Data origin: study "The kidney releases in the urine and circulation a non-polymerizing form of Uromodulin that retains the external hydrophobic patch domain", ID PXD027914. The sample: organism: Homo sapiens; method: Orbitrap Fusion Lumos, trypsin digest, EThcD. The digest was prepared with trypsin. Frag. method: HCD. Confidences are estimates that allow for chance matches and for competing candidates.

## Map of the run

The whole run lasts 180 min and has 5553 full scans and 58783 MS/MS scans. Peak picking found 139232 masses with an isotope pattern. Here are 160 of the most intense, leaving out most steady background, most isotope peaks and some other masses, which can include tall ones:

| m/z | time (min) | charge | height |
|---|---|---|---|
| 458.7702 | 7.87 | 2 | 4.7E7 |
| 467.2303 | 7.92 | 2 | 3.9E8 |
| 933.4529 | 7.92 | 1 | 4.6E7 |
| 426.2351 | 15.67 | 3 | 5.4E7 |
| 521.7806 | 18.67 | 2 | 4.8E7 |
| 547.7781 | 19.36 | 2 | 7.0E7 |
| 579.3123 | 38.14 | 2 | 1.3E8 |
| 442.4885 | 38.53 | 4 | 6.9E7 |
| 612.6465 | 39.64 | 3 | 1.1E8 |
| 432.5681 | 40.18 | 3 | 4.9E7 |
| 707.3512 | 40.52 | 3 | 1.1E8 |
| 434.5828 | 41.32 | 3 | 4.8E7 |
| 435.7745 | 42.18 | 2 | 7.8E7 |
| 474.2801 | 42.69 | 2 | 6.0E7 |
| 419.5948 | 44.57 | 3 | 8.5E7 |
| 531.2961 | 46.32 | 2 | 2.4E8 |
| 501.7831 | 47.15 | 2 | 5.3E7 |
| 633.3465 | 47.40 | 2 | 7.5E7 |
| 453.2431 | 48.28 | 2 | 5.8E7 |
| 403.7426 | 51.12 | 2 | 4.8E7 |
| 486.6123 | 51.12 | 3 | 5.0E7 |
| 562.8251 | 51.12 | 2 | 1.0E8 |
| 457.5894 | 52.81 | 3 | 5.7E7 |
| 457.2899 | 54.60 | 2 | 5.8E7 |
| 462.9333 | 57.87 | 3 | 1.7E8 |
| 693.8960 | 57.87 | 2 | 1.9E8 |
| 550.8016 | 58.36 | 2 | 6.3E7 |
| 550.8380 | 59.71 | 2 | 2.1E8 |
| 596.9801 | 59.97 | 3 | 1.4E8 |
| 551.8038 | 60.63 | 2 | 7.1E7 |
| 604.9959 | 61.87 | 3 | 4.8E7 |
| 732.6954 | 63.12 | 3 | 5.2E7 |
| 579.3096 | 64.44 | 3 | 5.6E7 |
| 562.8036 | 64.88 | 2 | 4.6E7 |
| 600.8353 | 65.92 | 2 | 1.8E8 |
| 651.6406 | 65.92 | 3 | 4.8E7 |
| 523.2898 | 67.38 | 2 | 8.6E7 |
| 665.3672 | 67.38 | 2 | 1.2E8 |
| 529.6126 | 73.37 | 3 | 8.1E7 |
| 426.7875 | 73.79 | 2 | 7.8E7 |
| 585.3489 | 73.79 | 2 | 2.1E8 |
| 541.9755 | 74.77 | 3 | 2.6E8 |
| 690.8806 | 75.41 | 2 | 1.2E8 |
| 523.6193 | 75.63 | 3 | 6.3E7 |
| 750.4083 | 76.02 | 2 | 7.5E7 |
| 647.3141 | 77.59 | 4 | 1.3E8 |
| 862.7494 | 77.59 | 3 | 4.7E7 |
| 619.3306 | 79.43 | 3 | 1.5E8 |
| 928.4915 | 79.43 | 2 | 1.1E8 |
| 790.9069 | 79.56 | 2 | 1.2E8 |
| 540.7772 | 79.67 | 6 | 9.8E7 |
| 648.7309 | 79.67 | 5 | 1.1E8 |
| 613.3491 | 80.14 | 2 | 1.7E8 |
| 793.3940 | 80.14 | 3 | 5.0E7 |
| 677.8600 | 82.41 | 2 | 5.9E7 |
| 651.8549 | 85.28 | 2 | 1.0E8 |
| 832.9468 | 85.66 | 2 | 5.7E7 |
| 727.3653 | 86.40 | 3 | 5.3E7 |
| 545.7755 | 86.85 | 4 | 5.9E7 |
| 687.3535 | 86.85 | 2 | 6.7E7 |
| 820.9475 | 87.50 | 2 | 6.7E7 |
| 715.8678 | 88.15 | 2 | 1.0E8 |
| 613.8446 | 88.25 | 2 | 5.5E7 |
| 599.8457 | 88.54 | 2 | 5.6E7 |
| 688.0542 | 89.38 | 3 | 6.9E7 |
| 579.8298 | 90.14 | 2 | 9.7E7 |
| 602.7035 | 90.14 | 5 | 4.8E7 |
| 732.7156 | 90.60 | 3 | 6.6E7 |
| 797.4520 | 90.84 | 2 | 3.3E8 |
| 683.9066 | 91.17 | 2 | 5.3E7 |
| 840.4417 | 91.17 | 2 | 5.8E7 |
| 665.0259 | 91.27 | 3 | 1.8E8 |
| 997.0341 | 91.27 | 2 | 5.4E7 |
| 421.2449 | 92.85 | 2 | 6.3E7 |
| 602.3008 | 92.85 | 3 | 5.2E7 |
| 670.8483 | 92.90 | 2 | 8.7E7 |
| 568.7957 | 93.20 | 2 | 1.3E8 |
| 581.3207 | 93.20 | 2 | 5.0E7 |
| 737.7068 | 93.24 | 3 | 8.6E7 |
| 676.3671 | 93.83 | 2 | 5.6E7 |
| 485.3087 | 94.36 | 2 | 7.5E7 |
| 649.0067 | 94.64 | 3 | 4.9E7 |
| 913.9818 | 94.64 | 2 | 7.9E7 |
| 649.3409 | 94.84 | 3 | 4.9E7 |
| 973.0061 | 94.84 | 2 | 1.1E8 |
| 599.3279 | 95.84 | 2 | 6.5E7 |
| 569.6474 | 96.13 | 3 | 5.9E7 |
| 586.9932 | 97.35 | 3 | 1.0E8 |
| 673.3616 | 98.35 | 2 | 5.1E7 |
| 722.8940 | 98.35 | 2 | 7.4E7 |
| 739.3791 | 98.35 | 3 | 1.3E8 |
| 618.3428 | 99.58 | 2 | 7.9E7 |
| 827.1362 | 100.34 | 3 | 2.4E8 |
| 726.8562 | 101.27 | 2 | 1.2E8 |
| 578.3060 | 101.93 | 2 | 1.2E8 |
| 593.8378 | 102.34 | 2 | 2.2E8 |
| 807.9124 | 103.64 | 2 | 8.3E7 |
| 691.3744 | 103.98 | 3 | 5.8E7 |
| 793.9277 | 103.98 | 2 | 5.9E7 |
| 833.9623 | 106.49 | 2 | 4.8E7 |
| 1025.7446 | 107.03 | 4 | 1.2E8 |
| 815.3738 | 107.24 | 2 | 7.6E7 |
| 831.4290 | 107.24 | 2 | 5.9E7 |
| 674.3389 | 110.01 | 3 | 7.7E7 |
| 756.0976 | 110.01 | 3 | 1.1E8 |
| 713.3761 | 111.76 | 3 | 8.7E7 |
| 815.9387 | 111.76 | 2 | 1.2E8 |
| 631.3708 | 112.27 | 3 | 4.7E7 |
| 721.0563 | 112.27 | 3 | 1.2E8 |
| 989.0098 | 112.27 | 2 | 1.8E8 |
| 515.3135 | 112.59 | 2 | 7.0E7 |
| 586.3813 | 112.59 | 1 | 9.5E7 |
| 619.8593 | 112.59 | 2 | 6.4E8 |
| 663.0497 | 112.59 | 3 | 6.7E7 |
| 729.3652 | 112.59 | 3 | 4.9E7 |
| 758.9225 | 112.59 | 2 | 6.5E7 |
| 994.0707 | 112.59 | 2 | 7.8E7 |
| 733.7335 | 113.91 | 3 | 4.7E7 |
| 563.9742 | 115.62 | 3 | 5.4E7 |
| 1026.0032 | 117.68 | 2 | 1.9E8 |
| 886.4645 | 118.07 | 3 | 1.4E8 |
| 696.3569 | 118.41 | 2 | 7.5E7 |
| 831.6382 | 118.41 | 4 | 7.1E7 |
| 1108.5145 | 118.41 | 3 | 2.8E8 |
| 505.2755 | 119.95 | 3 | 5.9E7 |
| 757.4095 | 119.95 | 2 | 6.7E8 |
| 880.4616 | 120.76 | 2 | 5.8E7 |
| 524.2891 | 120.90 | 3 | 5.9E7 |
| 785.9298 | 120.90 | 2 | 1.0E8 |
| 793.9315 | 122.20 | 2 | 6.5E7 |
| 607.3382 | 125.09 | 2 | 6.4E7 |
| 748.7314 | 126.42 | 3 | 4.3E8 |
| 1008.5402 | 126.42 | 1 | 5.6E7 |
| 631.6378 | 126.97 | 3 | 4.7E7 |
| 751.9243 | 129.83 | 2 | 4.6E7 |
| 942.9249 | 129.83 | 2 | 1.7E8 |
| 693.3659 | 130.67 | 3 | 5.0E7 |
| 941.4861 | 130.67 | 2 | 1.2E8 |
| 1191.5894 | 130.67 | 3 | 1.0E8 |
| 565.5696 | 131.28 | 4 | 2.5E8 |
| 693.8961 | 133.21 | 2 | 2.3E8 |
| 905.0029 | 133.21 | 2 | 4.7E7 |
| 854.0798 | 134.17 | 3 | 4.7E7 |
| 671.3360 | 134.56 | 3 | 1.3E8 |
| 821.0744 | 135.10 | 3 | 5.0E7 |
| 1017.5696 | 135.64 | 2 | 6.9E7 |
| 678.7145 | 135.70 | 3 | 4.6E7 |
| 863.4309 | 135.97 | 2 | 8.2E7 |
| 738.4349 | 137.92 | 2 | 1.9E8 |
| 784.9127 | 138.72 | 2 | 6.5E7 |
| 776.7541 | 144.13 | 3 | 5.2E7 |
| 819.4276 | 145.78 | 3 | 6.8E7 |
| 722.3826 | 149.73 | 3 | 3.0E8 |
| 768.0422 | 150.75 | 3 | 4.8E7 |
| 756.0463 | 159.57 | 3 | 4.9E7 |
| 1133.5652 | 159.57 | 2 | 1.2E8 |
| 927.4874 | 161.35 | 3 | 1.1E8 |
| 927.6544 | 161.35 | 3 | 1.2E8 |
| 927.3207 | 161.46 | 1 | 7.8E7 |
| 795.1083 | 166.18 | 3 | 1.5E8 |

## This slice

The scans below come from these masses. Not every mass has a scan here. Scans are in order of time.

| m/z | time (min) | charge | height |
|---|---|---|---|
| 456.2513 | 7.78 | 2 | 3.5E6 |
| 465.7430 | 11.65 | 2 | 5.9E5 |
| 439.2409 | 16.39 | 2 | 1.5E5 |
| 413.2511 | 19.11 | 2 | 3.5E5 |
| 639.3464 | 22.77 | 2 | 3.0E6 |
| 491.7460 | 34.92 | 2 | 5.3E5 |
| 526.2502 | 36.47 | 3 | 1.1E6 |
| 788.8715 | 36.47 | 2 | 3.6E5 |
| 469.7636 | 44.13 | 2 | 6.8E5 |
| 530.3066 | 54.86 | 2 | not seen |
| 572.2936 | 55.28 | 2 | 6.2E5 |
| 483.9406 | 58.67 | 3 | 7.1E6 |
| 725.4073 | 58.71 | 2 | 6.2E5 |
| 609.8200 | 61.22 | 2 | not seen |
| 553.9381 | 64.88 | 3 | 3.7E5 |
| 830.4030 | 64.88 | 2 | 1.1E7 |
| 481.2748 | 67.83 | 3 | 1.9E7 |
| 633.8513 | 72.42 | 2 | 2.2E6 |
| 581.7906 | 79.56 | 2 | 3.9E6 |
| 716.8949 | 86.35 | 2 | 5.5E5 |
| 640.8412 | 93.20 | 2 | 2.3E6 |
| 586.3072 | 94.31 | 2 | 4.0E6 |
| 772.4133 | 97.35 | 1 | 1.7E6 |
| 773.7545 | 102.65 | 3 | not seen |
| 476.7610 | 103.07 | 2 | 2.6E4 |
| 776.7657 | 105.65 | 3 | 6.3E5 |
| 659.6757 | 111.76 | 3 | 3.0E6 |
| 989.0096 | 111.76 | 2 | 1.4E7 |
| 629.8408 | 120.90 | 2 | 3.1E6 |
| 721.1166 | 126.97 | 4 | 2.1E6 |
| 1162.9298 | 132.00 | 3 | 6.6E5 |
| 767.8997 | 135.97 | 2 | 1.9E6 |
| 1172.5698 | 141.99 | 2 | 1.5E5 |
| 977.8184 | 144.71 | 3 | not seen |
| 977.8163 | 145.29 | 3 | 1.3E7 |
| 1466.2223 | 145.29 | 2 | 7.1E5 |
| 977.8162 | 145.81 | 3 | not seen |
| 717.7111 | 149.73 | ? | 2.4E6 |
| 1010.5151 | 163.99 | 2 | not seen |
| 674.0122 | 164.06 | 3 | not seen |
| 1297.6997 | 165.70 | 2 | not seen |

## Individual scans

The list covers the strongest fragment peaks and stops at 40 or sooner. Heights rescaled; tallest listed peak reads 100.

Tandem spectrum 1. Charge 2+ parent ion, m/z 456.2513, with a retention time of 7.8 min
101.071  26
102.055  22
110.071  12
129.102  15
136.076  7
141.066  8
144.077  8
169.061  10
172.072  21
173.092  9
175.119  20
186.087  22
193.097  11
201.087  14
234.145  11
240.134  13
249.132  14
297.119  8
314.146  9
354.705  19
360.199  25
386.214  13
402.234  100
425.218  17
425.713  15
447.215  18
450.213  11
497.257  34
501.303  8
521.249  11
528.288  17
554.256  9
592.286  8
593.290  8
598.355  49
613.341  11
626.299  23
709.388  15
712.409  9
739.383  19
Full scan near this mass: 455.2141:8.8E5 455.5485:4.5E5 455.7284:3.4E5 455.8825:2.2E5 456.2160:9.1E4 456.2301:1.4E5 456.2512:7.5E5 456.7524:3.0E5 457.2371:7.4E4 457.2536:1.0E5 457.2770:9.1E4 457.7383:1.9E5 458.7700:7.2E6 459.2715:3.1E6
Peak labels: 101.071 imm(Q), 129.102 y1-H2O, 169.061 b2-NH3, 186.087 b2, 234.145 y2, 297.119 b3-NH3, 314.146 b3, 354.705 y7-H2O²⁺, 402.234 y4, 501.303 y5, 598.355 y6, 709.388 y7-NH3
Suggested sequence: ANQPVPASK, almost certain

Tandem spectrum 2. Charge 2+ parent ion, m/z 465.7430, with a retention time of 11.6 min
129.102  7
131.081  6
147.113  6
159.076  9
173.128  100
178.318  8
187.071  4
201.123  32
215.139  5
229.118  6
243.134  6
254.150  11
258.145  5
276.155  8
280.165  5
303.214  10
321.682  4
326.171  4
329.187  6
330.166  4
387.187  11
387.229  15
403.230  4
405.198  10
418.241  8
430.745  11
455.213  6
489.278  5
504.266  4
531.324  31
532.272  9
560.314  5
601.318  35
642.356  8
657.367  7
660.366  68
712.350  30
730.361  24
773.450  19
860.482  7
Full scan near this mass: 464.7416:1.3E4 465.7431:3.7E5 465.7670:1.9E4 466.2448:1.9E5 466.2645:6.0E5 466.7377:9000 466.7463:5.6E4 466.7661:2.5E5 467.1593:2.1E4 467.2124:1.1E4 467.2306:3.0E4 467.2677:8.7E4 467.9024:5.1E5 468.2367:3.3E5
Peak labels: 129.102 y1-H2O, 147.113 y1, 173.128 a2, 201.123 b2, 229.118 VE internal, 258.145 y2-H2O, 276.155 y2, 326.171 VEP internal, 330.166 b3, 387.187 y3-H2O, 405.198 y3, 455.213 EPVE internal, 504.266 y4, 601.318 y5, 712.350 y6-H2O, 730.361 y6
Suggested sequence: TVEPVEEK, almost certain
Likely interfering peptide: ASIEIDRK [z=2] - 159.076 b2, 303.214 y2, 418.241 y3, 531.324 y4, 660.366 y5, 773.450 y6, 860.482 y7

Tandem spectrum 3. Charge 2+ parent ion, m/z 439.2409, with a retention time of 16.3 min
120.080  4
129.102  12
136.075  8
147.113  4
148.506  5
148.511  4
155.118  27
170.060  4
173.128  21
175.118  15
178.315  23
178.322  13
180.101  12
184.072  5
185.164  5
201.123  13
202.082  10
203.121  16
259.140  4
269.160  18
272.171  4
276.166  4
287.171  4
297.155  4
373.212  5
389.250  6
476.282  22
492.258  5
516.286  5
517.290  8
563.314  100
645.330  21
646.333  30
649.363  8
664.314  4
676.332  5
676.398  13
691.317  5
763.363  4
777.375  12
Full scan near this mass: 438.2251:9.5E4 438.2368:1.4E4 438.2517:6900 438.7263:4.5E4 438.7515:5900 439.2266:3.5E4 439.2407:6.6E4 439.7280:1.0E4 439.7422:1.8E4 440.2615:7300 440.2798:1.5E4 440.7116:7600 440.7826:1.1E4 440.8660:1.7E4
Peak labels: 175.118 y1, 184.072 b3-H2O, 202.082 b3, 259.140 y2-NH3, 276.166 y2, 297.155 b4-H2O, 373.212 y7-H2O²⁺, 389.250 y3, 476.282 y4, 563.314 y5, 676.398 y6
Suggested sequence: GGSISSITR, less likely; else GGSISSLTR, less likely; else GGSLSSLTR, less likely
Mass alone cannot separate the I and L versions.

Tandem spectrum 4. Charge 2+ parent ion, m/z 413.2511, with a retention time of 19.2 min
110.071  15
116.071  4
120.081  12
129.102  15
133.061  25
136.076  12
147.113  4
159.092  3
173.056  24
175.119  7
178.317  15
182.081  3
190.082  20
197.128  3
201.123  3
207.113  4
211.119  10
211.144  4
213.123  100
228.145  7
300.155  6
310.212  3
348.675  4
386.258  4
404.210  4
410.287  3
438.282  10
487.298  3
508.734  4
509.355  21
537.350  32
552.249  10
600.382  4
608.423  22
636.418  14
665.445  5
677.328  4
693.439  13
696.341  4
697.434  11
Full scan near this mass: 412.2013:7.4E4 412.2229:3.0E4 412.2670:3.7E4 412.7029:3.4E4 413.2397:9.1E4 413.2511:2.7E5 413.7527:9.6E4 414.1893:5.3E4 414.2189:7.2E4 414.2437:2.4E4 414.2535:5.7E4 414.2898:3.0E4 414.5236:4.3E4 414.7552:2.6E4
Peak labels: 133.061 y1, 173.056 y2-NH3, 190.082 y2, 211.119 b2-NH3, 228.145 b2, 310.212 PLV internal, 410.287 a4, 438.282 b4, 509.355 a5, 537.350 b5, 608.423 a6, 636.418 b6, 665.445 a7, 693.439 b7
Suggested sequence: ARPLVVGN, almost certain

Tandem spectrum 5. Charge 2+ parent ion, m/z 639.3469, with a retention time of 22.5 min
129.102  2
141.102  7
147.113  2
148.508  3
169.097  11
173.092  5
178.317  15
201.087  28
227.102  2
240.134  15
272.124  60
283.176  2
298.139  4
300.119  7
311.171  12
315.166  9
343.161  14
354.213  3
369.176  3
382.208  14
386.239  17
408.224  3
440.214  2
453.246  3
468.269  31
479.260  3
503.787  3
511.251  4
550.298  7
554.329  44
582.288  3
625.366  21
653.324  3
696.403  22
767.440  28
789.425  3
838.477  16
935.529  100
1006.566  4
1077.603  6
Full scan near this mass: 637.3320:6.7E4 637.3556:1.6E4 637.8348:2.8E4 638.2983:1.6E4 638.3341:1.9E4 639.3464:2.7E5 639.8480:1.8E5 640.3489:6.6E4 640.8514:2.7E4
Peak labels: 129.102 y1-H2O, 141.102 AP-CO internal, 147.113 y1, 169.097 AP internal, 173.092 a2, 201.087 b2, 240.134 AAP internal, 272.124 b3, 311.171 AAPA internal, 315.166 a4, 343.161 b4, 369.176 EAAP internal, 382.208 PAAAA internal, 386.239 y4, 408.224 PAPAA internal, 440.214 b5, 468.269 y11²⁺, 479.260 PAAAAP internal, 503.787 y12²⁺, 511.251 b6, 554.329 y6, 582.288 b7, 625.366 y7, 653.324 b8, 696.403 y8, 767.440 y9, 838.477 y10, 935.529 y11, 1006.566 y12, 1077.603 y13
Suggested sequence: AEAAPAAAAPAPAAK, almost certain

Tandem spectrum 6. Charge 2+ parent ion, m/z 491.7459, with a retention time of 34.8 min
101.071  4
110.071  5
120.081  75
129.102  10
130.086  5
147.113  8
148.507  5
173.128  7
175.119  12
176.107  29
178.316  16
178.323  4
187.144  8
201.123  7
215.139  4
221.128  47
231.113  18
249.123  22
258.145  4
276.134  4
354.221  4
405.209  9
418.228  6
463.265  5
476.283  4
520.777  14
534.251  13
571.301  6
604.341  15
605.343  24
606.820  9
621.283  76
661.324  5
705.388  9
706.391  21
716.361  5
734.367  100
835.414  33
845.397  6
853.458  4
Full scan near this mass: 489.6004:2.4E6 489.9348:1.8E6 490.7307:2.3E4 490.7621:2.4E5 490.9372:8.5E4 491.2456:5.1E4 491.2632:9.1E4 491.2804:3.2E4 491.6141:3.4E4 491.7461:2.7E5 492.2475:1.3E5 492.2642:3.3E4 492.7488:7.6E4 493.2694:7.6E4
Peak labels: 120.081 imm(F), 173.128 LS-CO internal, 175.119 y1, 187.144 TL-CO internal, 201.123 LS internal, 215.139 TL internal, 221.128 a2, 231.113 b2-H2O, 249.123 b2, 405.209 y3, 534.251 y4, 621.283 y5, 661.324 b6-H2O, 716.361 y6-H2O, 734.367 y6, 835.414 y7
Suggested sequence: FTLSETER, almost certain

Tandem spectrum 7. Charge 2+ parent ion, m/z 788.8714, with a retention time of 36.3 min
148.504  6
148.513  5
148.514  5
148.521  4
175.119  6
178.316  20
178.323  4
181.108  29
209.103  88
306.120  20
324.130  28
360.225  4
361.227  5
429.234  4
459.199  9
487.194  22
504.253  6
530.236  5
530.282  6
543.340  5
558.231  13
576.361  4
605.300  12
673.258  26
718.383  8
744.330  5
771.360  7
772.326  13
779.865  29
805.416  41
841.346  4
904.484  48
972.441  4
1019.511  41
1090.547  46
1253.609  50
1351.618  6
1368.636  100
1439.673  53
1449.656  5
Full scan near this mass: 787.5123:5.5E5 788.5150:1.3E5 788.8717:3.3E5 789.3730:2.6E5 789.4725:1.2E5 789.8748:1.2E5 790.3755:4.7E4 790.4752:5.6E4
Peak labels: 175.119 y1, 181.108 a2, 209.103 b2, 306.120 b3-H2O, 324.130 b3, 459.199 a4, 487.194 b4, 504.253 y4, 530.236 a5, 558.231 b5, 605.300 y5, 673.258 b6, 718.383 y6, 744.330 a7, 772.326 b7, 779.865 precursor-H2O²⁺, 805.416 y7, 841.346 b8-H2O, 904.484 y8, 972.441 b9, 1019.511 y9, 1090.547 y10, 1253.609 y11, 1351.618 y12-NH3, 1368.636 y12, 1439.673 y13
Suggested sequence: HADYADVSLTQNSR, almost certain

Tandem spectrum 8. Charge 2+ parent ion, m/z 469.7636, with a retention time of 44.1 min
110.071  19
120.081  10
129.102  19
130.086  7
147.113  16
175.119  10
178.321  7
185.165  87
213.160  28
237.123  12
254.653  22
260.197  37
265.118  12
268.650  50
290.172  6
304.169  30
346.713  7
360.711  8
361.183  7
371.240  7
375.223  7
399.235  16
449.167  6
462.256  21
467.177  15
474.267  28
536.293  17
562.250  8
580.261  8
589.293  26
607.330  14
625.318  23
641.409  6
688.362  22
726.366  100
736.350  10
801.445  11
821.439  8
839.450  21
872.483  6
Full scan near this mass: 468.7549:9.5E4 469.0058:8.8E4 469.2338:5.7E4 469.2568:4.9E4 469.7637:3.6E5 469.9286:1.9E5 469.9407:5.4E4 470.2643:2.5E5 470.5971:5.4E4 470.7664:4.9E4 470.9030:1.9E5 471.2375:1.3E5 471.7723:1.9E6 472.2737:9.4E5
Peak labels: 129.102 y1-H2O, 130.086 y1-NH3, 147.113 y1, 185.165 a2, 213.160 b2, 237.123 TY-CO internal, 260.197 y2, 265.118 TY internal, 375.223 y3, 462.256 y4, 467.177 TYSD internal, 625.318 y5, 726.366 y6, 821.439 y7-H2O, 839.450 y7
Suggested sequence: VLTYSDLK, almost certain
Likely interfering peptide: RELHALVDLGER [z=3] - 175.119 y1, 361.183 y3, 399.235 b3, 474.267 y4, 536.293 b4, 589.293 y5, 607.330 b5, 688.362 y6, 801.445 y7, 872.483 y8

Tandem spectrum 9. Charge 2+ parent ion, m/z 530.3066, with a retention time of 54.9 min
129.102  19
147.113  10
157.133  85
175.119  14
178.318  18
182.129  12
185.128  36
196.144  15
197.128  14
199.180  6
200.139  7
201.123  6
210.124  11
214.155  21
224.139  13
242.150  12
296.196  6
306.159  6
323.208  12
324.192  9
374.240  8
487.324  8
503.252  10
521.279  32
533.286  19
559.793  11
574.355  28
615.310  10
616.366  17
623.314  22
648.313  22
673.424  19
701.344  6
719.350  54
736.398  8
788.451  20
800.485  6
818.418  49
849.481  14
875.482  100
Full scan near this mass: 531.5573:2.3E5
Peak labels: 129.102 y1-H2O, 147.113 y1, 157.133 a2, 185.128 b2, 374.240 y3, 487.324 y4, 574.355 y5, 673.424 y6, 788.451 y7, 875.482 y8
Suggested sequence: ALSDVSLQVK, almost certain
Likely interfering peptide: QLVADNLMR [z=2] - 175.119 y1, 242.150 b2, 306.159 y2, 533.286 y4, 648.313 y5, 719.350 y6, 818.418 y7

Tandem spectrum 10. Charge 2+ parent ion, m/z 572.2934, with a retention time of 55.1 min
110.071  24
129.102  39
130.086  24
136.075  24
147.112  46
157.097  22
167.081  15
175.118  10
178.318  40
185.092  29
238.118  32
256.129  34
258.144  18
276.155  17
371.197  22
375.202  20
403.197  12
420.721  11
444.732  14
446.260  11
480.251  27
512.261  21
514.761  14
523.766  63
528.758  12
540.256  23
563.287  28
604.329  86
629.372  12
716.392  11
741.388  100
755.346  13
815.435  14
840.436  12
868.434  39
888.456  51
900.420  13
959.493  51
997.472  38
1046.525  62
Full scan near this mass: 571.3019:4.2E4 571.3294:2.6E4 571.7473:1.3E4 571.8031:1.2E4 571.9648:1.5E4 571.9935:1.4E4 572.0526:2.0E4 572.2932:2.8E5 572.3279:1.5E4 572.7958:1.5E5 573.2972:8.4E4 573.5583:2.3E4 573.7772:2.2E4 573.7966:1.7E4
Peak labels: 110.071 imm(H), 129.102 y1-H2O, 130.086 y1-NH3, 147.112 y1, 157.097 a2, 167.081 b2-H2O, 185.092 b2, 238.118 b3-H2O, 256.129 b3, 258.144 y2-H2O, 276.155 y2, 371.197 y7²⁺, 375.202 a4, 403.197 b4, 444.732 y8²⁺, 446.260 y4, 480.251 y9²⁺, 512.261 a5, 514.761 y10-H2O²⁺, 523.766 y10²⁺, 540.256 b5, 563.287 precursor-H2O²⁺, 604.329 y6, 741.388 y7, 755.346 b8, 840.436 a9, 868.434 b9, 888.456 y8, 959.493 y9, 997.472 b10, 1046.525 y10
Suggested sequence: PSAFHGTGLEK, almost certain

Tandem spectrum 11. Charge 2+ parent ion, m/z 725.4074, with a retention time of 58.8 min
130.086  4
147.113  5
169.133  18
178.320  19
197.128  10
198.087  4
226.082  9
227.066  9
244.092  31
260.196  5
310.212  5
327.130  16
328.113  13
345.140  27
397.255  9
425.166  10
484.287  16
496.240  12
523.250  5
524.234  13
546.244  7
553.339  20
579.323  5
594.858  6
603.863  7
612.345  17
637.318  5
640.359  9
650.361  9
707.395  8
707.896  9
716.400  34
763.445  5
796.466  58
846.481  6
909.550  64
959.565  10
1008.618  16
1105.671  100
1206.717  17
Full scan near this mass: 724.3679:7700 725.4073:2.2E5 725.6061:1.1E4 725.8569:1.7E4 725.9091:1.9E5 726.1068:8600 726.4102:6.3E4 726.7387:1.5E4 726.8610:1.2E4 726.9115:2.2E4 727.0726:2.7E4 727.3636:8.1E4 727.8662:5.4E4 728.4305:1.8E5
Peak labels: 130.086 y1-NH3, 147.113 y1, 169.133 PV-CO internal, 197.128 PV internal, 226.082 b2-H2O, 227.066 b2-NH3, 244.092 b2, 260.196 y2, 310.212 PVL internal, 327.130 b3-H2O, 328.113 b3-NH3, 345.140 b3, 397.255 y3, 425.166 b4-NH3, 484.287 y4, 523.250 b5-H2O, 524.234 b5-NH3, 553.339 y10²⁺, 594.858 y11-H2O²⁺, 603.863 y11²⁺, 612.345 y5, 637.318 b6-NH3, 716.400 precursor-H2O²⁺, 796.466 y7, 909.550 y8, 1008.618 y9, 1105.671 y10, 1206.717 y11
Suggested sequence: QDTPVLALQSHIK, almost certain

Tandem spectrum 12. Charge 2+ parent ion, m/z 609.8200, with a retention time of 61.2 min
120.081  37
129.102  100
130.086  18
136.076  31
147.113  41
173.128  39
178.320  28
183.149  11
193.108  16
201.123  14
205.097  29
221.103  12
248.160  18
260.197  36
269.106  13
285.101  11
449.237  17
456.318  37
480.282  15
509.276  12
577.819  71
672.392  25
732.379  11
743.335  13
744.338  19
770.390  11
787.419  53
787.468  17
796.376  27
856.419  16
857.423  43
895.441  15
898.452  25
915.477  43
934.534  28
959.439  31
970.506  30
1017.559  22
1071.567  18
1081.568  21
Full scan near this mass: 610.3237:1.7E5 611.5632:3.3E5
Peak labels: 120.081 imm(F), 129.102 y1-H2O, 130.086 y1-NH3, 147.113 y1, 205.097 b2, 260.197 y2, 449.237 y8-H2O²⁺, 456.318 y4, 672.392 y6, 770.390 y7-NH3, 787.419 y7, 898.452 y8-NH3, 915.477 y8, 959.439 b9, 1071.567 y10
Suggested sequence: FGVQDSEPVLK, almost certain

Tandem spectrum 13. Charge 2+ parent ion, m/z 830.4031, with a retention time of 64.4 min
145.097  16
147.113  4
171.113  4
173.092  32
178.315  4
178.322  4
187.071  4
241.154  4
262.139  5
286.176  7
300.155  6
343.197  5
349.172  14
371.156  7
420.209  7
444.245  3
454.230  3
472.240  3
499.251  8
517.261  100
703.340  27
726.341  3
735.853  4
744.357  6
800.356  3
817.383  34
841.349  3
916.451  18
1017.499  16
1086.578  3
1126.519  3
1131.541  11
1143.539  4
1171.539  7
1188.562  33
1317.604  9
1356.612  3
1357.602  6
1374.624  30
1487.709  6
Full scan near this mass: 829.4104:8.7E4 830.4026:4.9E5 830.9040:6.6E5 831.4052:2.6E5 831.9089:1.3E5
Peak labels: 145.097 a2, 147.113 y1, 171.113 LG internal, 173.092 b2, 187.071 GE internal, 262.139 y2, 286.176 b3, 300.155 LGE internal, 343.197 b4, 349.172 y3, 371.156 PASD internal, 420.209 y4, 444.245 a5, 454.230 b5-H2O, 472.240 b5, 499.251 y5-H2O, 517.261 y5, 703.340 y6, 726.341 b8-H2O, 735.853 y14-NH3²⁺, 744.357 b8, 800.356 y7-NH3, 817.383 y7, 916.451 y8, 1017.499 y9, 1126.519 b11-NH3, 1131.541 y10, 1143.539 b11, 1171.539 y11-NH3, 1188.562 y11, 1317.604 y12, 1356.612 y13-H2O, 1357.602 y13-NH3, 1374.624 y13, 1487.709 y14
Suggested sequence: TALGEGNTVNWPASDK, almost certain

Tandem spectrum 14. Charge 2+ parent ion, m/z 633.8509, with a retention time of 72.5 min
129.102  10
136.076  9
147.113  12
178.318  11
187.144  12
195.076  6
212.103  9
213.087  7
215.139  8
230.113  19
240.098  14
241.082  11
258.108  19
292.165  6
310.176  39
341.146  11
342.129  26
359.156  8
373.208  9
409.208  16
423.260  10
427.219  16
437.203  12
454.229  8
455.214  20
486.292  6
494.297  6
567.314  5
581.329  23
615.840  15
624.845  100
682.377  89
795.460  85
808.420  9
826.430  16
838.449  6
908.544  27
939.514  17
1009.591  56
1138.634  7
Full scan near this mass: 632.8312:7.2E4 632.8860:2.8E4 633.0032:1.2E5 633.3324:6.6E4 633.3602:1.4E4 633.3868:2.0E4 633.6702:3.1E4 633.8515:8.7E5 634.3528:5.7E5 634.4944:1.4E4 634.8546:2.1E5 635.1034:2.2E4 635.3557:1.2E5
Peak labels: 129.102 y1-H2O, 136.076 imm(Y), 147.113 y1, 187.144 TL-CO internal, 215.139 TL internal, 230.113 a2, 240.098 b2-H2O, 241.082 b2-NH3, 258.108 b2, 292.165 y2-H2O, 310.176 y2, 341.146 b3-H2O, 342.129 b3-NH3, 359.156 b3, 373.208 LTSA internal, 423.260 y3, 454.229 b4-H2O, 455.214 b4-NH3, 494.297 y4, 567.314 b5-H2O, 581.329 y5, 624.845 precursor-H2O²⁺, 682.377 y6, 795.460 y7, 826.430 b8-H2O, 908.544 y8, 939.514 b9-H2O, 1009.591 y9, 1138.634 y10
Suggested sequence: QETLLTSAIYK, almost certain

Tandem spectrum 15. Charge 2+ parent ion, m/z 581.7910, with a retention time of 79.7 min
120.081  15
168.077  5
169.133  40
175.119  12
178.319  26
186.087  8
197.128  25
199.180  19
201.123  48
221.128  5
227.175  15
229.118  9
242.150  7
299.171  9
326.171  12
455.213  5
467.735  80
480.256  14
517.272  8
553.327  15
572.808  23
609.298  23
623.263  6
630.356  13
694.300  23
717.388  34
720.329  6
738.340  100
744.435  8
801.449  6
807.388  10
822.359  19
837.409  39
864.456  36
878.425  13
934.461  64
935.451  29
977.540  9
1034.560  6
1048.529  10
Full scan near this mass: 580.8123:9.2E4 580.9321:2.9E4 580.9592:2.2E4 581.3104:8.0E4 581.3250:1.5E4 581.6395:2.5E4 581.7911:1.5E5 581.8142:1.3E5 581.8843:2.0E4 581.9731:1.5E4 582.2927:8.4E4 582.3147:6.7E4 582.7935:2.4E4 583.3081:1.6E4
Peak labels: 120.081 imm(F), 169.133 PV-CO internal, 175.119 y1, 197.128 PV internal, 201.123 a2, 229.118 b2, 326.171 b3, 455.213 PVEE internal, 467.735 y8²⁺, 480.256 y4, 609.298 y5, 720.329 y6-H2O, 738.340 y6, 837.409 y7, 934.461 y8
Suggested sequence: DLPVEEFASR, almost certain

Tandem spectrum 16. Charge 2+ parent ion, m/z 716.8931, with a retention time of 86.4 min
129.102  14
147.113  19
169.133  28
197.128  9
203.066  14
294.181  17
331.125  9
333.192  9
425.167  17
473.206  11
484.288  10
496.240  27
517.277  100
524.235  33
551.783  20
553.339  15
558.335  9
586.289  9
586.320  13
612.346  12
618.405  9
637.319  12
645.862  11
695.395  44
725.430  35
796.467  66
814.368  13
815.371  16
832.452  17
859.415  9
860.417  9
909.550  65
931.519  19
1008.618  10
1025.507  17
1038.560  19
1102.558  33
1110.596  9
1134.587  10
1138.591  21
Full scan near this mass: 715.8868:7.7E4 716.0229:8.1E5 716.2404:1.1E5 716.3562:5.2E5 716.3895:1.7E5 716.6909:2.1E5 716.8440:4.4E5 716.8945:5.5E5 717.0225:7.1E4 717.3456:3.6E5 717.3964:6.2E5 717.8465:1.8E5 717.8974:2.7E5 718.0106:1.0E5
Against scan 11, this peptide measures about 17.03 Da lighter. Recurring here: scan 11's y1, y4, y5, y7, y8, y9 and y10²⁺.
Peak labels: 129.102 y1-H2O, 147.113 y1, 425.167 b4, 484.288 y4, 496.240 a5, 524.235 b5, 553.339 y10²⁺, 612.346 y5, 637.319 b6, 725.430 y6, 796.467 y7, 909.550 y8, 1008.618 y9
Suggested sequence: [-17.0265]-QDTPVLALQSHIK, almost certain

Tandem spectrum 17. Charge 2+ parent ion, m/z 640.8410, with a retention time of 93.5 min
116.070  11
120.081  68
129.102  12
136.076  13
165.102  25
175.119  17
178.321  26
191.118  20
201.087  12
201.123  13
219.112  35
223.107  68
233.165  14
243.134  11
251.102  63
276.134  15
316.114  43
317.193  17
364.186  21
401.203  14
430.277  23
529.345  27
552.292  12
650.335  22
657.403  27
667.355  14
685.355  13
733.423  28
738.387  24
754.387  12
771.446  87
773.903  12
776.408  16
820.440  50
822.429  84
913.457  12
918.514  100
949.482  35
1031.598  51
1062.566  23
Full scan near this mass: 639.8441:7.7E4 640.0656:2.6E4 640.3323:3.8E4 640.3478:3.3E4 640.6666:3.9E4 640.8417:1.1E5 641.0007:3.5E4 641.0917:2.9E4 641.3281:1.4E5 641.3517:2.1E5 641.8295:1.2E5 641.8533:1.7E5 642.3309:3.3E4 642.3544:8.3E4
Peak labels: 120.081 imm(F), 129.102 y1-H2O, 191.118 a2, 219.112 b2, 650.335 y6, 820.440 y8, 949.482 y9, 1062.566 y10
Suggested sequence: FALEGISDTLSK, about even; else FALEGLSDTLSK, about even
Mass alone cannot separate the I and L versions.
Likely interfering peptide: SYLFNQVLAAR [z=2] - 175.119 y1, 251.102 b2, 317.193 y3, 364.186 b3, 430.277 y4, 529.345 y5, 657.403 y6, 771.446 y7, 918.514 y8, 1031.598 y9

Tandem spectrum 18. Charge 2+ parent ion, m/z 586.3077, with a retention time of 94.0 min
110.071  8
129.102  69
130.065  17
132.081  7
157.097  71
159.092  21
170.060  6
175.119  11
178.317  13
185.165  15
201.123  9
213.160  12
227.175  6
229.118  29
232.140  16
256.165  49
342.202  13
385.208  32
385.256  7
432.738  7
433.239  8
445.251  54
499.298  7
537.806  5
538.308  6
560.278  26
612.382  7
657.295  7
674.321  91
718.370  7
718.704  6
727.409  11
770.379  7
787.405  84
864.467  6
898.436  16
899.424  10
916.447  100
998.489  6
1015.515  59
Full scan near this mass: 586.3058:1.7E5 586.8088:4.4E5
Peak labels: 129.102 a1, 157.097 b1, 175.119 y1, 201.123 VE-CO internal, 229.118 VE internal, 232.140 y2, 256.165 b2, 342.202 VEL internal, 385.208 b3, 445.251 y5, 560.278 y6, 657.295 y7-NH3, 674.321 y7, 770.379 y8-NH3, 787.405 y8, 898.436 y9-H2O, 899.424 y9-NH3, 916.447 y9, 998.489 y10-NH3, 1015.515 y10
Suggested sequence: [+43.0058]-IVELNDGGVGR, about even; else [+43.0058]-IVEINDGGVGR, about even
Mass alone cannot separate the I and L versions.

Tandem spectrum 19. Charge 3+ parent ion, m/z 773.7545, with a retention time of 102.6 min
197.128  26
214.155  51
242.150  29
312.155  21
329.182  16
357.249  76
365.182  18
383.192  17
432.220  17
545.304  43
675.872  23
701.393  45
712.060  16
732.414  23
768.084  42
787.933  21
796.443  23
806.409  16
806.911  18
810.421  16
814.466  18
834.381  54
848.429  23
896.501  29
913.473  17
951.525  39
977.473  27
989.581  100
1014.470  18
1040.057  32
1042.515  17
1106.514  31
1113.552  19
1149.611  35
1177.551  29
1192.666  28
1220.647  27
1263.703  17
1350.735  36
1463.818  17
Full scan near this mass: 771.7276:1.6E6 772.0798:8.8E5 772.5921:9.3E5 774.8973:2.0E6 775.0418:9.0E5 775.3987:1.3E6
Peak labels: 712.060 y18³⁺, 768.084 precursor-NH3³⁺, 806.409 y13²⁺, 806.911 y13²⁺ iso1, 810.421 y6
Suggested sequence: NAPILAKPFDLDTLQEHIQR, about even
Likely interfering peptide: QLSAESIQLSAGAIHEGASIPLK [z=3] - 242.150 b2, 329.182 b3, 357.249 y3, 814.466 y8, 951.525 y9, 1192.666 y12, 1263.703 y13, 1350.735 y14, 1463.818 y15

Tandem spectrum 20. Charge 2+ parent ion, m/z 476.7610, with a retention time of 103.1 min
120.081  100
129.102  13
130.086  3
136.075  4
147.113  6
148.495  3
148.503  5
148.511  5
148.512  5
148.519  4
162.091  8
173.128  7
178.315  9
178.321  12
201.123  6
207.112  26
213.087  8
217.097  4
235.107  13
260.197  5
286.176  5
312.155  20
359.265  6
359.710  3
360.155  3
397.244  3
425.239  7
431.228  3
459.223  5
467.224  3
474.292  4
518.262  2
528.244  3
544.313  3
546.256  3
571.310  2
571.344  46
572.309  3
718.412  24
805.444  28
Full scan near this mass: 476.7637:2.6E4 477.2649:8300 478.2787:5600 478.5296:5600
Peak labels: no ion series assigned
Suggested sequence: unassigned

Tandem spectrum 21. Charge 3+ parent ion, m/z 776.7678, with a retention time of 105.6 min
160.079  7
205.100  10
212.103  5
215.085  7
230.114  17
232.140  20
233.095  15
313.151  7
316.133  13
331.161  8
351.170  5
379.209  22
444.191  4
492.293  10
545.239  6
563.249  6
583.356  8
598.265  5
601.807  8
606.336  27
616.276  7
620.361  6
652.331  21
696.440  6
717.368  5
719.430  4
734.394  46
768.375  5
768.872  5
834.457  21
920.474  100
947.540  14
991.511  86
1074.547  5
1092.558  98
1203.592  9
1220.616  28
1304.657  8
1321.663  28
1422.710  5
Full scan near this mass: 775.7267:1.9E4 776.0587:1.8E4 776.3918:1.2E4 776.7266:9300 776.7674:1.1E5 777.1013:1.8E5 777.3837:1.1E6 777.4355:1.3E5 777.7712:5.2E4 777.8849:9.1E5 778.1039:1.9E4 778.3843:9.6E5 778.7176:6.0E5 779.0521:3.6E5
Peak labels: 583.356 b6, 620.361 y6, 696.440 b7, 719.430 y7, 834.457 y8, 947.540 y9
Suggested sequence: KQAVGVLQSLDNQIDVTTGTLK, highly likely
Likely interfering peptide: MTTQTAWQNLFGR [z=2] - 232.140 y2, 233.095 b2, 379.209 y3, 492.293 y4, 563.249 b5, 606.336 y5, 734.394 y6, 920.474 y7, 991.511 y8, 1092.558 y9, 1220.616 y10, 1321.663 y11, 1422.710 y12

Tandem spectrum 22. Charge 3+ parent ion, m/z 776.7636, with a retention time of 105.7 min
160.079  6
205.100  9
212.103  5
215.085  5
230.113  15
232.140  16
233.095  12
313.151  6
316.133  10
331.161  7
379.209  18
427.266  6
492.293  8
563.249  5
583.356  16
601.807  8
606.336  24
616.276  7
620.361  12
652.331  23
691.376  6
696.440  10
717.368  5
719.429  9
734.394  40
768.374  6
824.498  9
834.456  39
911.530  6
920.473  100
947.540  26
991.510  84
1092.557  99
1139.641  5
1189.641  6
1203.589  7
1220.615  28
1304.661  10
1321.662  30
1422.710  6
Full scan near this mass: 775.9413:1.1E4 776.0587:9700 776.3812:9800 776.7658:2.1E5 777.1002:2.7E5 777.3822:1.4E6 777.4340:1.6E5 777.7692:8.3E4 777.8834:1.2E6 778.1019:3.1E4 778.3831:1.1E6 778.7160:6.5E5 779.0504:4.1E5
The same precursor as scan 21 and at about the same time. Recurring here: scan 21's b6, b7, y6, y7, y8 and y9.
Peak labels: 427.266 b4, 583.356 b6, 620.361 y6, 691.376 b13²⁺, 696.440 b7, 719.429 y7, 824.498 b8, 834.456 y8, 911.530 b9, 947.540 y9, 1139.641 b11, 1189.641 y11, 1304.661 y12
Suggested sequence: KQAVGVLQSLDNQIDVTTGTLK, almost certain
Likely interfering peptide: MTTQTAWQNLFGR [z=2] - 232.140 y2, 233.095 b2, 379.209 y3, 492.293 y4, 563.249 b5, 606.336 y5, 734.394 y6, 920.473 y7, 991.510 y8, 1092.557 y9, 1220.615 y10, 1321.662 y11, 1422.710 y12

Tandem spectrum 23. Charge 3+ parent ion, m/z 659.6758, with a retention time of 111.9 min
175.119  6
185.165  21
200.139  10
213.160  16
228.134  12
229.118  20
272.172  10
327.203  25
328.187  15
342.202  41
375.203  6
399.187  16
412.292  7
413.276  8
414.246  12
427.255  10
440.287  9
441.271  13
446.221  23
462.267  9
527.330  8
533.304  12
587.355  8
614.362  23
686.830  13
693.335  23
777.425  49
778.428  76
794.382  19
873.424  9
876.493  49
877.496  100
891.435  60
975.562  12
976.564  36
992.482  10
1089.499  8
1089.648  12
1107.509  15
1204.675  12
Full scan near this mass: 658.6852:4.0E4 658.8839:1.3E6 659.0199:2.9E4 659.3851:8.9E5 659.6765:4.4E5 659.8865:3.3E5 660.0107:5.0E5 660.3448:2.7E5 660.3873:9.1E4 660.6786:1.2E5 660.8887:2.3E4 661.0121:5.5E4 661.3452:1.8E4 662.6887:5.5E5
Peak labels: 175.119 y1, 185.165 a2, 213.160 b2, 327.203 b3, 375.203 NIF internal, 399.187 PSVD internal, 412.292 a4, 440.287 b4, 446.221 y8²⁺, 462.267 y4, 533.304 y5, 587.355 b5, 686.830 y13-H2O²⁺, 693.335 y6, 794.382 y7, 873.424 y8-H2O, 891.435 y8, 992.482 y9, 1089.499 y10-H2O, 1107.509 y10
Suggested sequence: VLNIFPSVDTPTC[+57.0215]ATSVR, almost certain
Likely interfering peptide: IDLVVYSLAAPR [z=2] - 229.118 b2, 272.172 y2, 342.202 b3, 414.246 y4, 441.271 b4, 527.330 y5, 614.362 y6, 777.425 y7, 876.493 y8, 975.562 y9

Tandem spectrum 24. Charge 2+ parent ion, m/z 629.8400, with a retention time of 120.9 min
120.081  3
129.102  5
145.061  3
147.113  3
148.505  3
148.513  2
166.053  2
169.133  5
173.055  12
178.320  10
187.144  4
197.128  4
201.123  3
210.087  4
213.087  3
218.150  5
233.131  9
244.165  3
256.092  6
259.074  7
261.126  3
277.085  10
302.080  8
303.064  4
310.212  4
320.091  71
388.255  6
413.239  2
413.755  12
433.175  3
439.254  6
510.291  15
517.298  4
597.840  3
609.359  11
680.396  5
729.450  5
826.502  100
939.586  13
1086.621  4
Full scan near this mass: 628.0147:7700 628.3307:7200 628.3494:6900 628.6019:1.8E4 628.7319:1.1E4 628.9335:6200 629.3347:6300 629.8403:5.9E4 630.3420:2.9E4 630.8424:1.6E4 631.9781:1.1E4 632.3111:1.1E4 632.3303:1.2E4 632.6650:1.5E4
Peak labels: 129.102 y1-H2O, 145.061 a1, 147.113 y1, 169.133 PV-CO internal, 173.055 b1, 197.128 PV internal, 201.123 y2-NH3, 218.150 y2, 233.131 M[+15.9949]L-CO internal, 256.092 b2-CH4SO, 261.126 M[+15.9949]L internal, 302.080 b2-H2O, 310.212 LPV internal, 320.091 b2, 388.255 y4, 413.239 VLEA internal, 413.755 y8²⁺, 433.175 b3, 439.254 PVLE internal, 510.291 PVLEA internal, 517.298 y5, 597.840 precursor-CH4SO²⁺, 609.359 PVLEAV internal, 729.450 y7, 826.502 y8, 939.586 y9, 1086.621 y10
Suggested sequence: [+43.0058]-EM[+15.9949]LPVLEAVAK, highly likely

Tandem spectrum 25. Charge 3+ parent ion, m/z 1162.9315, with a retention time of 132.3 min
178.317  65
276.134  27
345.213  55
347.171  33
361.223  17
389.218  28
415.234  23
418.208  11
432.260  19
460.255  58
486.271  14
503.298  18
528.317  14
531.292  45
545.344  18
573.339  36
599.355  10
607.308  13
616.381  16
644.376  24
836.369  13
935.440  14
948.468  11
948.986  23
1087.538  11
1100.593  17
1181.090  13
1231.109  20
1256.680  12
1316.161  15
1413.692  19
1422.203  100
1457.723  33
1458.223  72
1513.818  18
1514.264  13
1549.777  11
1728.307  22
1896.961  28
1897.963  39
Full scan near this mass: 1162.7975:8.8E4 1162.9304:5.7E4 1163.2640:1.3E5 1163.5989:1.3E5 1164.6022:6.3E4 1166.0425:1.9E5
Peak labels: 276.134 b3, 345.213 y3, 361.223 a4, 389.218 b4, 432.260 a5, 460.255 b5, 545.344 a6, 573.339 b6, 616.381 a7, 644.376 b7, 948.986 y18²⁺, 1087.538 y21²⁺, 1100.593 y10, 1231.109 y24²⁺, 1256.680 y12, 1316.161 y26²⁺, 1413.692 y28-NH3²⁺, 1422.203 y28²⁺, 1457.723 y29²⁺, 1458.223 y29²⁺ iso1, 1513.818 y14, 1514.264 b31²⁺, 1549.777 y31²⁺, 1896.961 y18, 1897.963 y18 iso1
Suggested sequence: AGFIALAPDGLTSVGGYPGNDEKGVALQQTVDPTK, highly likely

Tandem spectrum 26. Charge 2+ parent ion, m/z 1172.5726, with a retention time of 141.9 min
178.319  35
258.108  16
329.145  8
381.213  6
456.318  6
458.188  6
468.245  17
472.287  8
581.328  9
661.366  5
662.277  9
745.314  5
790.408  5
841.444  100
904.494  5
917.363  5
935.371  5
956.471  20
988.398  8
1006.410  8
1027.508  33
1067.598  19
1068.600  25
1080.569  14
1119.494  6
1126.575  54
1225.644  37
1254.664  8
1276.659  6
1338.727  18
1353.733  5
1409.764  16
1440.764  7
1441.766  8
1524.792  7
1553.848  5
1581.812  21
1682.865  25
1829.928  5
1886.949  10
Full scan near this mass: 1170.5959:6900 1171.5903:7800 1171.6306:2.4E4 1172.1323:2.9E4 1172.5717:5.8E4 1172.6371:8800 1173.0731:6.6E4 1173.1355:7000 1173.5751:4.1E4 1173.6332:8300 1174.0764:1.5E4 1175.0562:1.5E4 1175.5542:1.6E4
Peak labels: 258.108 b3, 329.145 b4, 381.213 y3, 458.188 b5, 468.245 y4, 581.328 y5, 662.277 b7, 745.314 b8-H2O, 841.444 y7, 917.363 b10-H2O, 935.371 b10, 956.471 y8, 988.398 b11-H2O, 1006.410 b11, 1027.508 y9, 1119.494 b12, 1126.575 y10, 1225.644 y11, 1338.727 y12, 1409.764 y13, 1524.792 y14, 1581.812 y15, 1682.865 y16, 1829.928 y17, 1886.949 y18
Suggested sequence: AADAEGFTGDALVVADPYLSYAK, almost certain

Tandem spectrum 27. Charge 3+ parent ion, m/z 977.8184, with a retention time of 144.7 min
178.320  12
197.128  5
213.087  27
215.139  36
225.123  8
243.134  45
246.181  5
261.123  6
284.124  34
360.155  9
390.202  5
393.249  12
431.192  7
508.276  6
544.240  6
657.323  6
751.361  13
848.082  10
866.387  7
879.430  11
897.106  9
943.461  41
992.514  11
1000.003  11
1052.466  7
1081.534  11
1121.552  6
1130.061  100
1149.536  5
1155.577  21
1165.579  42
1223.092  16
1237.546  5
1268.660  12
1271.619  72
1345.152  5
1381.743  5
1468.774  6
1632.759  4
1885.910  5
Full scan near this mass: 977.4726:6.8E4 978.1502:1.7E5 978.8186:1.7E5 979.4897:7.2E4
Peak labels: 197.128 y3²⁺, 213.087 PD internal, 215.139 a2, 225.123 b2-H2O, 243.134 b2, 246.181 y2, 261.123 PY internal, 284.124 PDA internal, 360.155 FPD internal, 390.202 b3, 393.249 y3, 431.192 FPDA internal, 508.276 y4, 544.240 PDAPY internal, 657.323 PDAPYI internal, 751.361 y6, 848.082 y22³⁺, 866.387 y7, 897.106 y23³⁺, 943.461 y16²⁺, 1000.003 y17²⁺, 1052.466 y8, 1081.534 y18²⁺, 1121.552 y19-NH3²⁺, 1130.061 y19²⁺, 1165.579 y20²⁺, 1223.092 y21²⁺, 1237.546 y10, 1271.619 y22²⁺, 1345.152 y23²⁺, 1632.759 y14, 1885.910 y16
Suggested sequence: ELFPDAPYIPRPGQINAWDNEDFVK, almost certain
Likely interfering peptide: LGDEASLLYLYQNLGER [z=2] - 879.430 y7, 992.514 y8, 1155.577 y9, 1268.660 y10, 1381.743 y11, 1468.774 y12

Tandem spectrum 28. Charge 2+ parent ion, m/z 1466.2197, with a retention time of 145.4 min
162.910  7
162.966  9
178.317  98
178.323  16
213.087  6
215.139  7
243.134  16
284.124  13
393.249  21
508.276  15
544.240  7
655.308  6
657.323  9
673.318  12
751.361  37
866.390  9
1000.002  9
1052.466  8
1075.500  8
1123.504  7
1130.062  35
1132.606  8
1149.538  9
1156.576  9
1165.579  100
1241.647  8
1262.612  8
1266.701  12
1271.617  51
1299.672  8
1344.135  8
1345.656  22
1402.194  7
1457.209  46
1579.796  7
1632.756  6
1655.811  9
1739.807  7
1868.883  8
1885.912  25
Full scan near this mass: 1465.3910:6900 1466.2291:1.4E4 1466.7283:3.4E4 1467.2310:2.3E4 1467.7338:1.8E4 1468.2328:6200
The same neutral mass as scan 27, in a different charge state. Shared peaks include scan 27's y7, y8, y14, y16, y17²⁺, y19²⁺, y20²⁺ and y22²⁺.
Peak labels: 213.087 PD internal, 215.139 a2, 243.134 b2, 284.124 PDA internal, 393.249 y3, 508.276 y4, 544.240 PDAPY internal, 655.308 b6-H2O, 657.323 PDAPYI internal, 673.318 b6, 751.361 y6, 866.390 y7, 1000.002 y17²⁺, 1052.466 y8, 1123.504 y9, 1130.062 y19²⁺, 1156.576 y20-H2O²⁺, 1165.579 y20²⁺, 1262.612 y22-H2O²⁺, 1271.617 y22²⁺, 1299.672 b11, 1457.209 precursor-H2O²⁺, 1632.756 y14, 1868.883 y16-NH3, 1885.912 y16
Suggested sequence: ELFPDAPYIPRPGQINAWDNEDFVK, almost certain

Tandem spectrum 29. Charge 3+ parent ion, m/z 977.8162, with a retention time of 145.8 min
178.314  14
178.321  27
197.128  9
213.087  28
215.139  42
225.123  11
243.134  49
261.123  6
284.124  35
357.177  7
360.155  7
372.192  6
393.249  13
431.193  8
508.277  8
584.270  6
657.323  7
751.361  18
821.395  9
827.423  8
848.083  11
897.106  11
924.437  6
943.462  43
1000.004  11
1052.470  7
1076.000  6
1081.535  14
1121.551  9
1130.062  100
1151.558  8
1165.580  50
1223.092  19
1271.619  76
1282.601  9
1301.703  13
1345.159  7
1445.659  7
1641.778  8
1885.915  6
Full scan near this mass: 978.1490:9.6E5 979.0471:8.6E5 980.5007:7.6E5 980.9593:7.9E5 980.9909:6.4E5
The same neutral mass as scan 28, in a different charge state and at about the same time. Recurring here: that scan's y4, y6, y8, y16, y17²⁺, y19²⁺, y20²⁺ and y22²⁺.
Peak labels: 197.128 y3²⁺, 213.087 PD internal, 215.139 a2, 225.123 b2-H2O, 243.134 b2, 261.123 PY internal, 284.124 PDA internal, 360.155 FPD internal, 372.192 b3-H2O, 393.249 y3, 431.193 FPDA internal, 508.277 y4, 584.270 b5-H2O, 657.323 PDAPYI internal, 751.361 y6, 848.083 y22³⁺, 897.106 y23³⁺, 943.462 y16²⁺, 1000.004 y17²⁺, 1052.470 y8, 1081.535 y18²⁺, 1121.551 y19-NH3²⁺, 1130.062 y19²⁺, 1165.580 y20²⁺, 1223.092 y21²⁺, 1271.619 y22²⁺, 1345.159 y23²⁺, 1885.915 y16
Suggested sequence: ELFPDAPYIPRPGQINAWDNEDFVK, almost certain

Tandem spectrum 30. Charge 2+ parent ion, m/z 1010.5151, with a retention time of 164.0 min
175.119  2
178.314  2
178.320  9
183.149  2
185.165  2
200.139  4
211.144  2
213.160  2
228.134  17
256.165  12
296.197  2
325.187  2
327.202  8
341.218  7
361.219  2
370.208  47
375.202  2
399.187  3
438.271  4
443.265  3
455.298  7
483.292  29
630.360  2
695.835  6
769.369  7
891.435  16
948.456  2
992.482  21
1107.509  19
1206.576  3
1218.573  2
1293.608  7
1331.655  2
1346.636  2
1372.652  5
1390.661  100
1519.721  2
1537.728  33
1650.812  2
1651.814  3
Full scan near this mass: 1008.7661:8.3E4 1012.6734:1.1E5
Against scan 23, the neutral mass is about 43.01 Da heavier. Recurring here: scan 23's y1, y8, y9 and y10. Moved by the same mass: that scan's b2 to 256.165, b3 to 370.208, b4 to 483.292, b5 to 630.360.
Peak labels: 175.119 y1, 200.139 LN-CO internal, 228.134 LN internal, 256.165 b2, 341.218 LNI internal, 361.219 y3, 370.208 b3, 375.202 NIF internal, 399.187 PSVD internal, 455.298 a4, 483.292 b4, 630.360 b5, 695.835 y13²⁺, 769.369 y14²⁺, 891.435 y8, 992.482 y9, 1107.509 y10, 1206.576 y11, 1293.608 y12, 1372.652 y13-H2O, 1390.661 y13, 1519.721 y14-H2O, 1537.728 y14, 1650.812 y15, 1651.814 y15 iso1
Suggested sequence: [+43.0058]-VLNIFPSVDTPTC[+57.0215]ATSVR, highly likely

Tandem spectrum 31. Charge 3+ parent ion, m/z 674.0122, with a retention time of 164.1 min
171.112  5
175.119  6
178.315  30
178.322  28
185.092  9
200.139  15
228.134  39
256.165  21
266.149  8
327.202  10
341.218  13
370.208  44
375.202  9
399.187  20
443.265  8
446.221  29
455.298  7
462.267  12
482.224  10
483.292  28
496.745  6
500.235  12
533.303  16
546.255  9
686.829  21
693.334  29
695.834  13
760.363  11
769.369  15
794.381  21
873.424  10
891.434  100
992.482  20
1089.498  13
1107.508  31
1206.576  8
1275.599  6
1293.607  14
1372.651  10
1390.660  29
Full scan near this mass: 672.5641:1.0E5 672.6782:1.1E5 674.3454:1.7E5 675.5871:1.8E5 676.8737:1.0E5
The same neutral mass as scan 30, at another charge and at about the same time. Recurring here: that scan's y8, y9, y10, y11, y12, y13, y13²⁺ and y14²⁺.
Peak labels: 175.119 y1, 185.092 PS internal, 200.139 LN-CO internal, 228.134 LN internal, 256.165 b2, 341.218 LNI internal, 370.208 b3, 375.202 NIF internal, 399.187 PSVD internal, 446.221 y8²⁺, 455.298 a4, 462.267 y4, 483.292 b4, 496.745 y9²⁺, 500.235 PSVDT internal, 533.303 y5, 686.829 y13-H2O²⁺, 693.334 y6, 695.834 y13²⁺, 760.363 y14-H2O²⁺, 769.369 y14²⁺, 794.381 y7, 873.424 y8-H2O, 891.434 y8, 992.482 y9, 1089.498 y10-H2O, 1107.508 y10, 1206.576 y11, 1275.599 y12-H2O, 1293.607 y12, 1372.651 y13-H2O, 1390.660 y13
Suggested sequence: [+43.0058]-VLNIFPSVDTPTC[+57.0215]ATSVR, highly likely

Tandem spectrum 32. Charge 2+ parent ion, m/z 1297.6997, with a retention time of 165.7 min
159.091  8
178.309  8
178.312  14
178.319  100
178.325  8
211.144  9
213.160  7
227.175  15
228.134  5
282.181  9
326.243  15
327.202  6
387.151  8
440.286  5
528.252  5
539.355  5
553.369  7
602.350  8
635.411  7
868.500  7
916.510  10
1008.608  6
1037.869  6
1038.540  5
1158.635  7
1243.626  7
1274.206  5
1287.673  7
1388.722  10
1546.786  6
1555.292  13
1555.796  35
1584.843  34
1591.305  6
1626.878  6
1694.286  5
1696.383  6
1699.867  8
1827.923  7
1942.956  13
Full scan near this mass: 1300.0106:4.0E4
Peak labels: 227.175 b2, 326.243 b3, 327.202 VLN internal, 440.286 LVLN internal, 553.369 b5, 602.350 y5, 635.411 b6-NH3, 916.510 y8, 1158.635 y10, 1287.673 y11, 1388.722 y12, 1584.843 y14, 1699.867 y15, 1827.923 y17, 1942.956 y18
Suggested sequence: LLVLNVDGADPVTELETNVDQVIK, almost certain

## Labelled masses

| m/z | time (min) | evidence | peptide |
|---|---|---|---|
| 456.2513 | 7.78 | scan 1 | ANQPVPASK |
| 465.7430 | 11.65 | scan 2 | TVEPVEEK |
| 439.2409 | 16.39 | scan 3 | GGSISSITR (I or L uncertain) |
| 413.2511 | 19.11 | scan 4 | ARPLVVGN |
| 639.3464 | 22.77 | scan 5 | AEAAPAAAAPAPAAK |
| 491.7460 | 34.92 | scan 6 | FTLSETER |
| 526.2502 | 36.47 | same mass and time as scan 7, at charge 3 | HADYADVSLTQNSR |
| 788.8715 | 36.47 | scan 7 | HADYADVSLTQNSR |
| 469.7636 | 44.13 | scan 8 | VLTYSDLK |
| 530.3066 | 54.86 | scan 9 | ALSDVSLQVK |
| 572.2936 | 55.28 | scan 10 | PSAFHGTGLEK |
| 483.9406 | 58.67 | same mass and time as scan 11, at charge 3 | QDTPVLALQSHIK |
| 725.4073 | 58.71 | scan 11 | QDTPVLALQSHIK |
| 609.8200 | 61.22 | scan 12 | FGVQDSEPVLK |
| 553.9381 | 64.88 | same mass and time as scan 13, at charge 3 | TALGEGNTVNWPASDK |
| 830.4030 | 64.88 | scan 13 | TALGEGNTVNWPASDK |
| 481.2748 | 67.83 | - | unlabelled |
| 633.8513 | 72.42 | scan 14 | QETLLTSAIYK |
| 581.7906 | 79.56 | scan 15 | DLPVEEFASR |
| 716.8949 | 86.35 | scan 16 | [-17.0265]-QDTPVLALQSHIK |
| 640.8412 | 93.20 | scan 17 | FALEGISDTLSK (I or L uncertain) |
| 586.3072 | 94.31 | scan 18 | [+43.0058]-IVELNDGGVGR (I or L uncertain) |
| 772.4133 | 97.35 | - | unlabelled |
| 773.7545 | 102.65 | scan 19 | NAPILAKPFDLDTLQEHIQR (uncertain) |
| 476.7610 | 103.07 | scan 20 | unlabelled |
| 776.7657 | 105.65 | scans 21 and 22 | KQAVGVLQSLDNQIDVTTGTLK |
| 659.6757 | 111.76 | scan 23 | VLNIFPSVDTPTC[+57.0215]ATSVR |
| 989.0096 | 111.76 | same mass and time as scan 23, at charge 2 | VLNIFPSVDTPTC[+57.0215]ATSVR |
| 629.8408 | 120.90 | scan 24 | [+43.0058]-EM[+15.9949]LPVLEAVAK |
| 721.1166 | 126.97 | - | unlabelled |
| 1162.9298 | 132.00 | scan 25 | AGFIALAPDGLTSVGGYPGNDEKGVALQQTVDPTK |
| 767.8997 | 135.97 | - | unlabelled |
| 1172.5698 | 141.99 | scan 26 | AADAEGFTGDALVVADPYLSYAK |
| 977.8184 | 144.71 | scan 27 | ELFPDAPYIPRPGQINAWDNEDFVK |
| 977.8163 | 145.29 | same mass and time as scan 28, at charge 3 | ELFPDAPYIPRPGQINAWDNEDFVK |
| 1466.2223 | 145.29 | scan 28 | ELFPDAPYIPRPGQINAWDNEDFVK |
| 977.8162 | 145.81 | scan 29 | ELFPDAPYIPRPGQINAWDNEDFVK |
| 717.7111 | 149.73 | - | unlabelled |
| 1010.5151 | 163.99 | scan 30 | [+43.0058]-VLNIFPSVDTPTC[+57.0215]ATSVR |
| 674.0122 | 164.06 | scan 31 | [+43.0058]-VLNIFPSVDTPTC[+57.0215]ATSVR |
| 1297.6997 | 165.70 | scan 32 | LLVLNVDGADPVTELETNVDQVIK |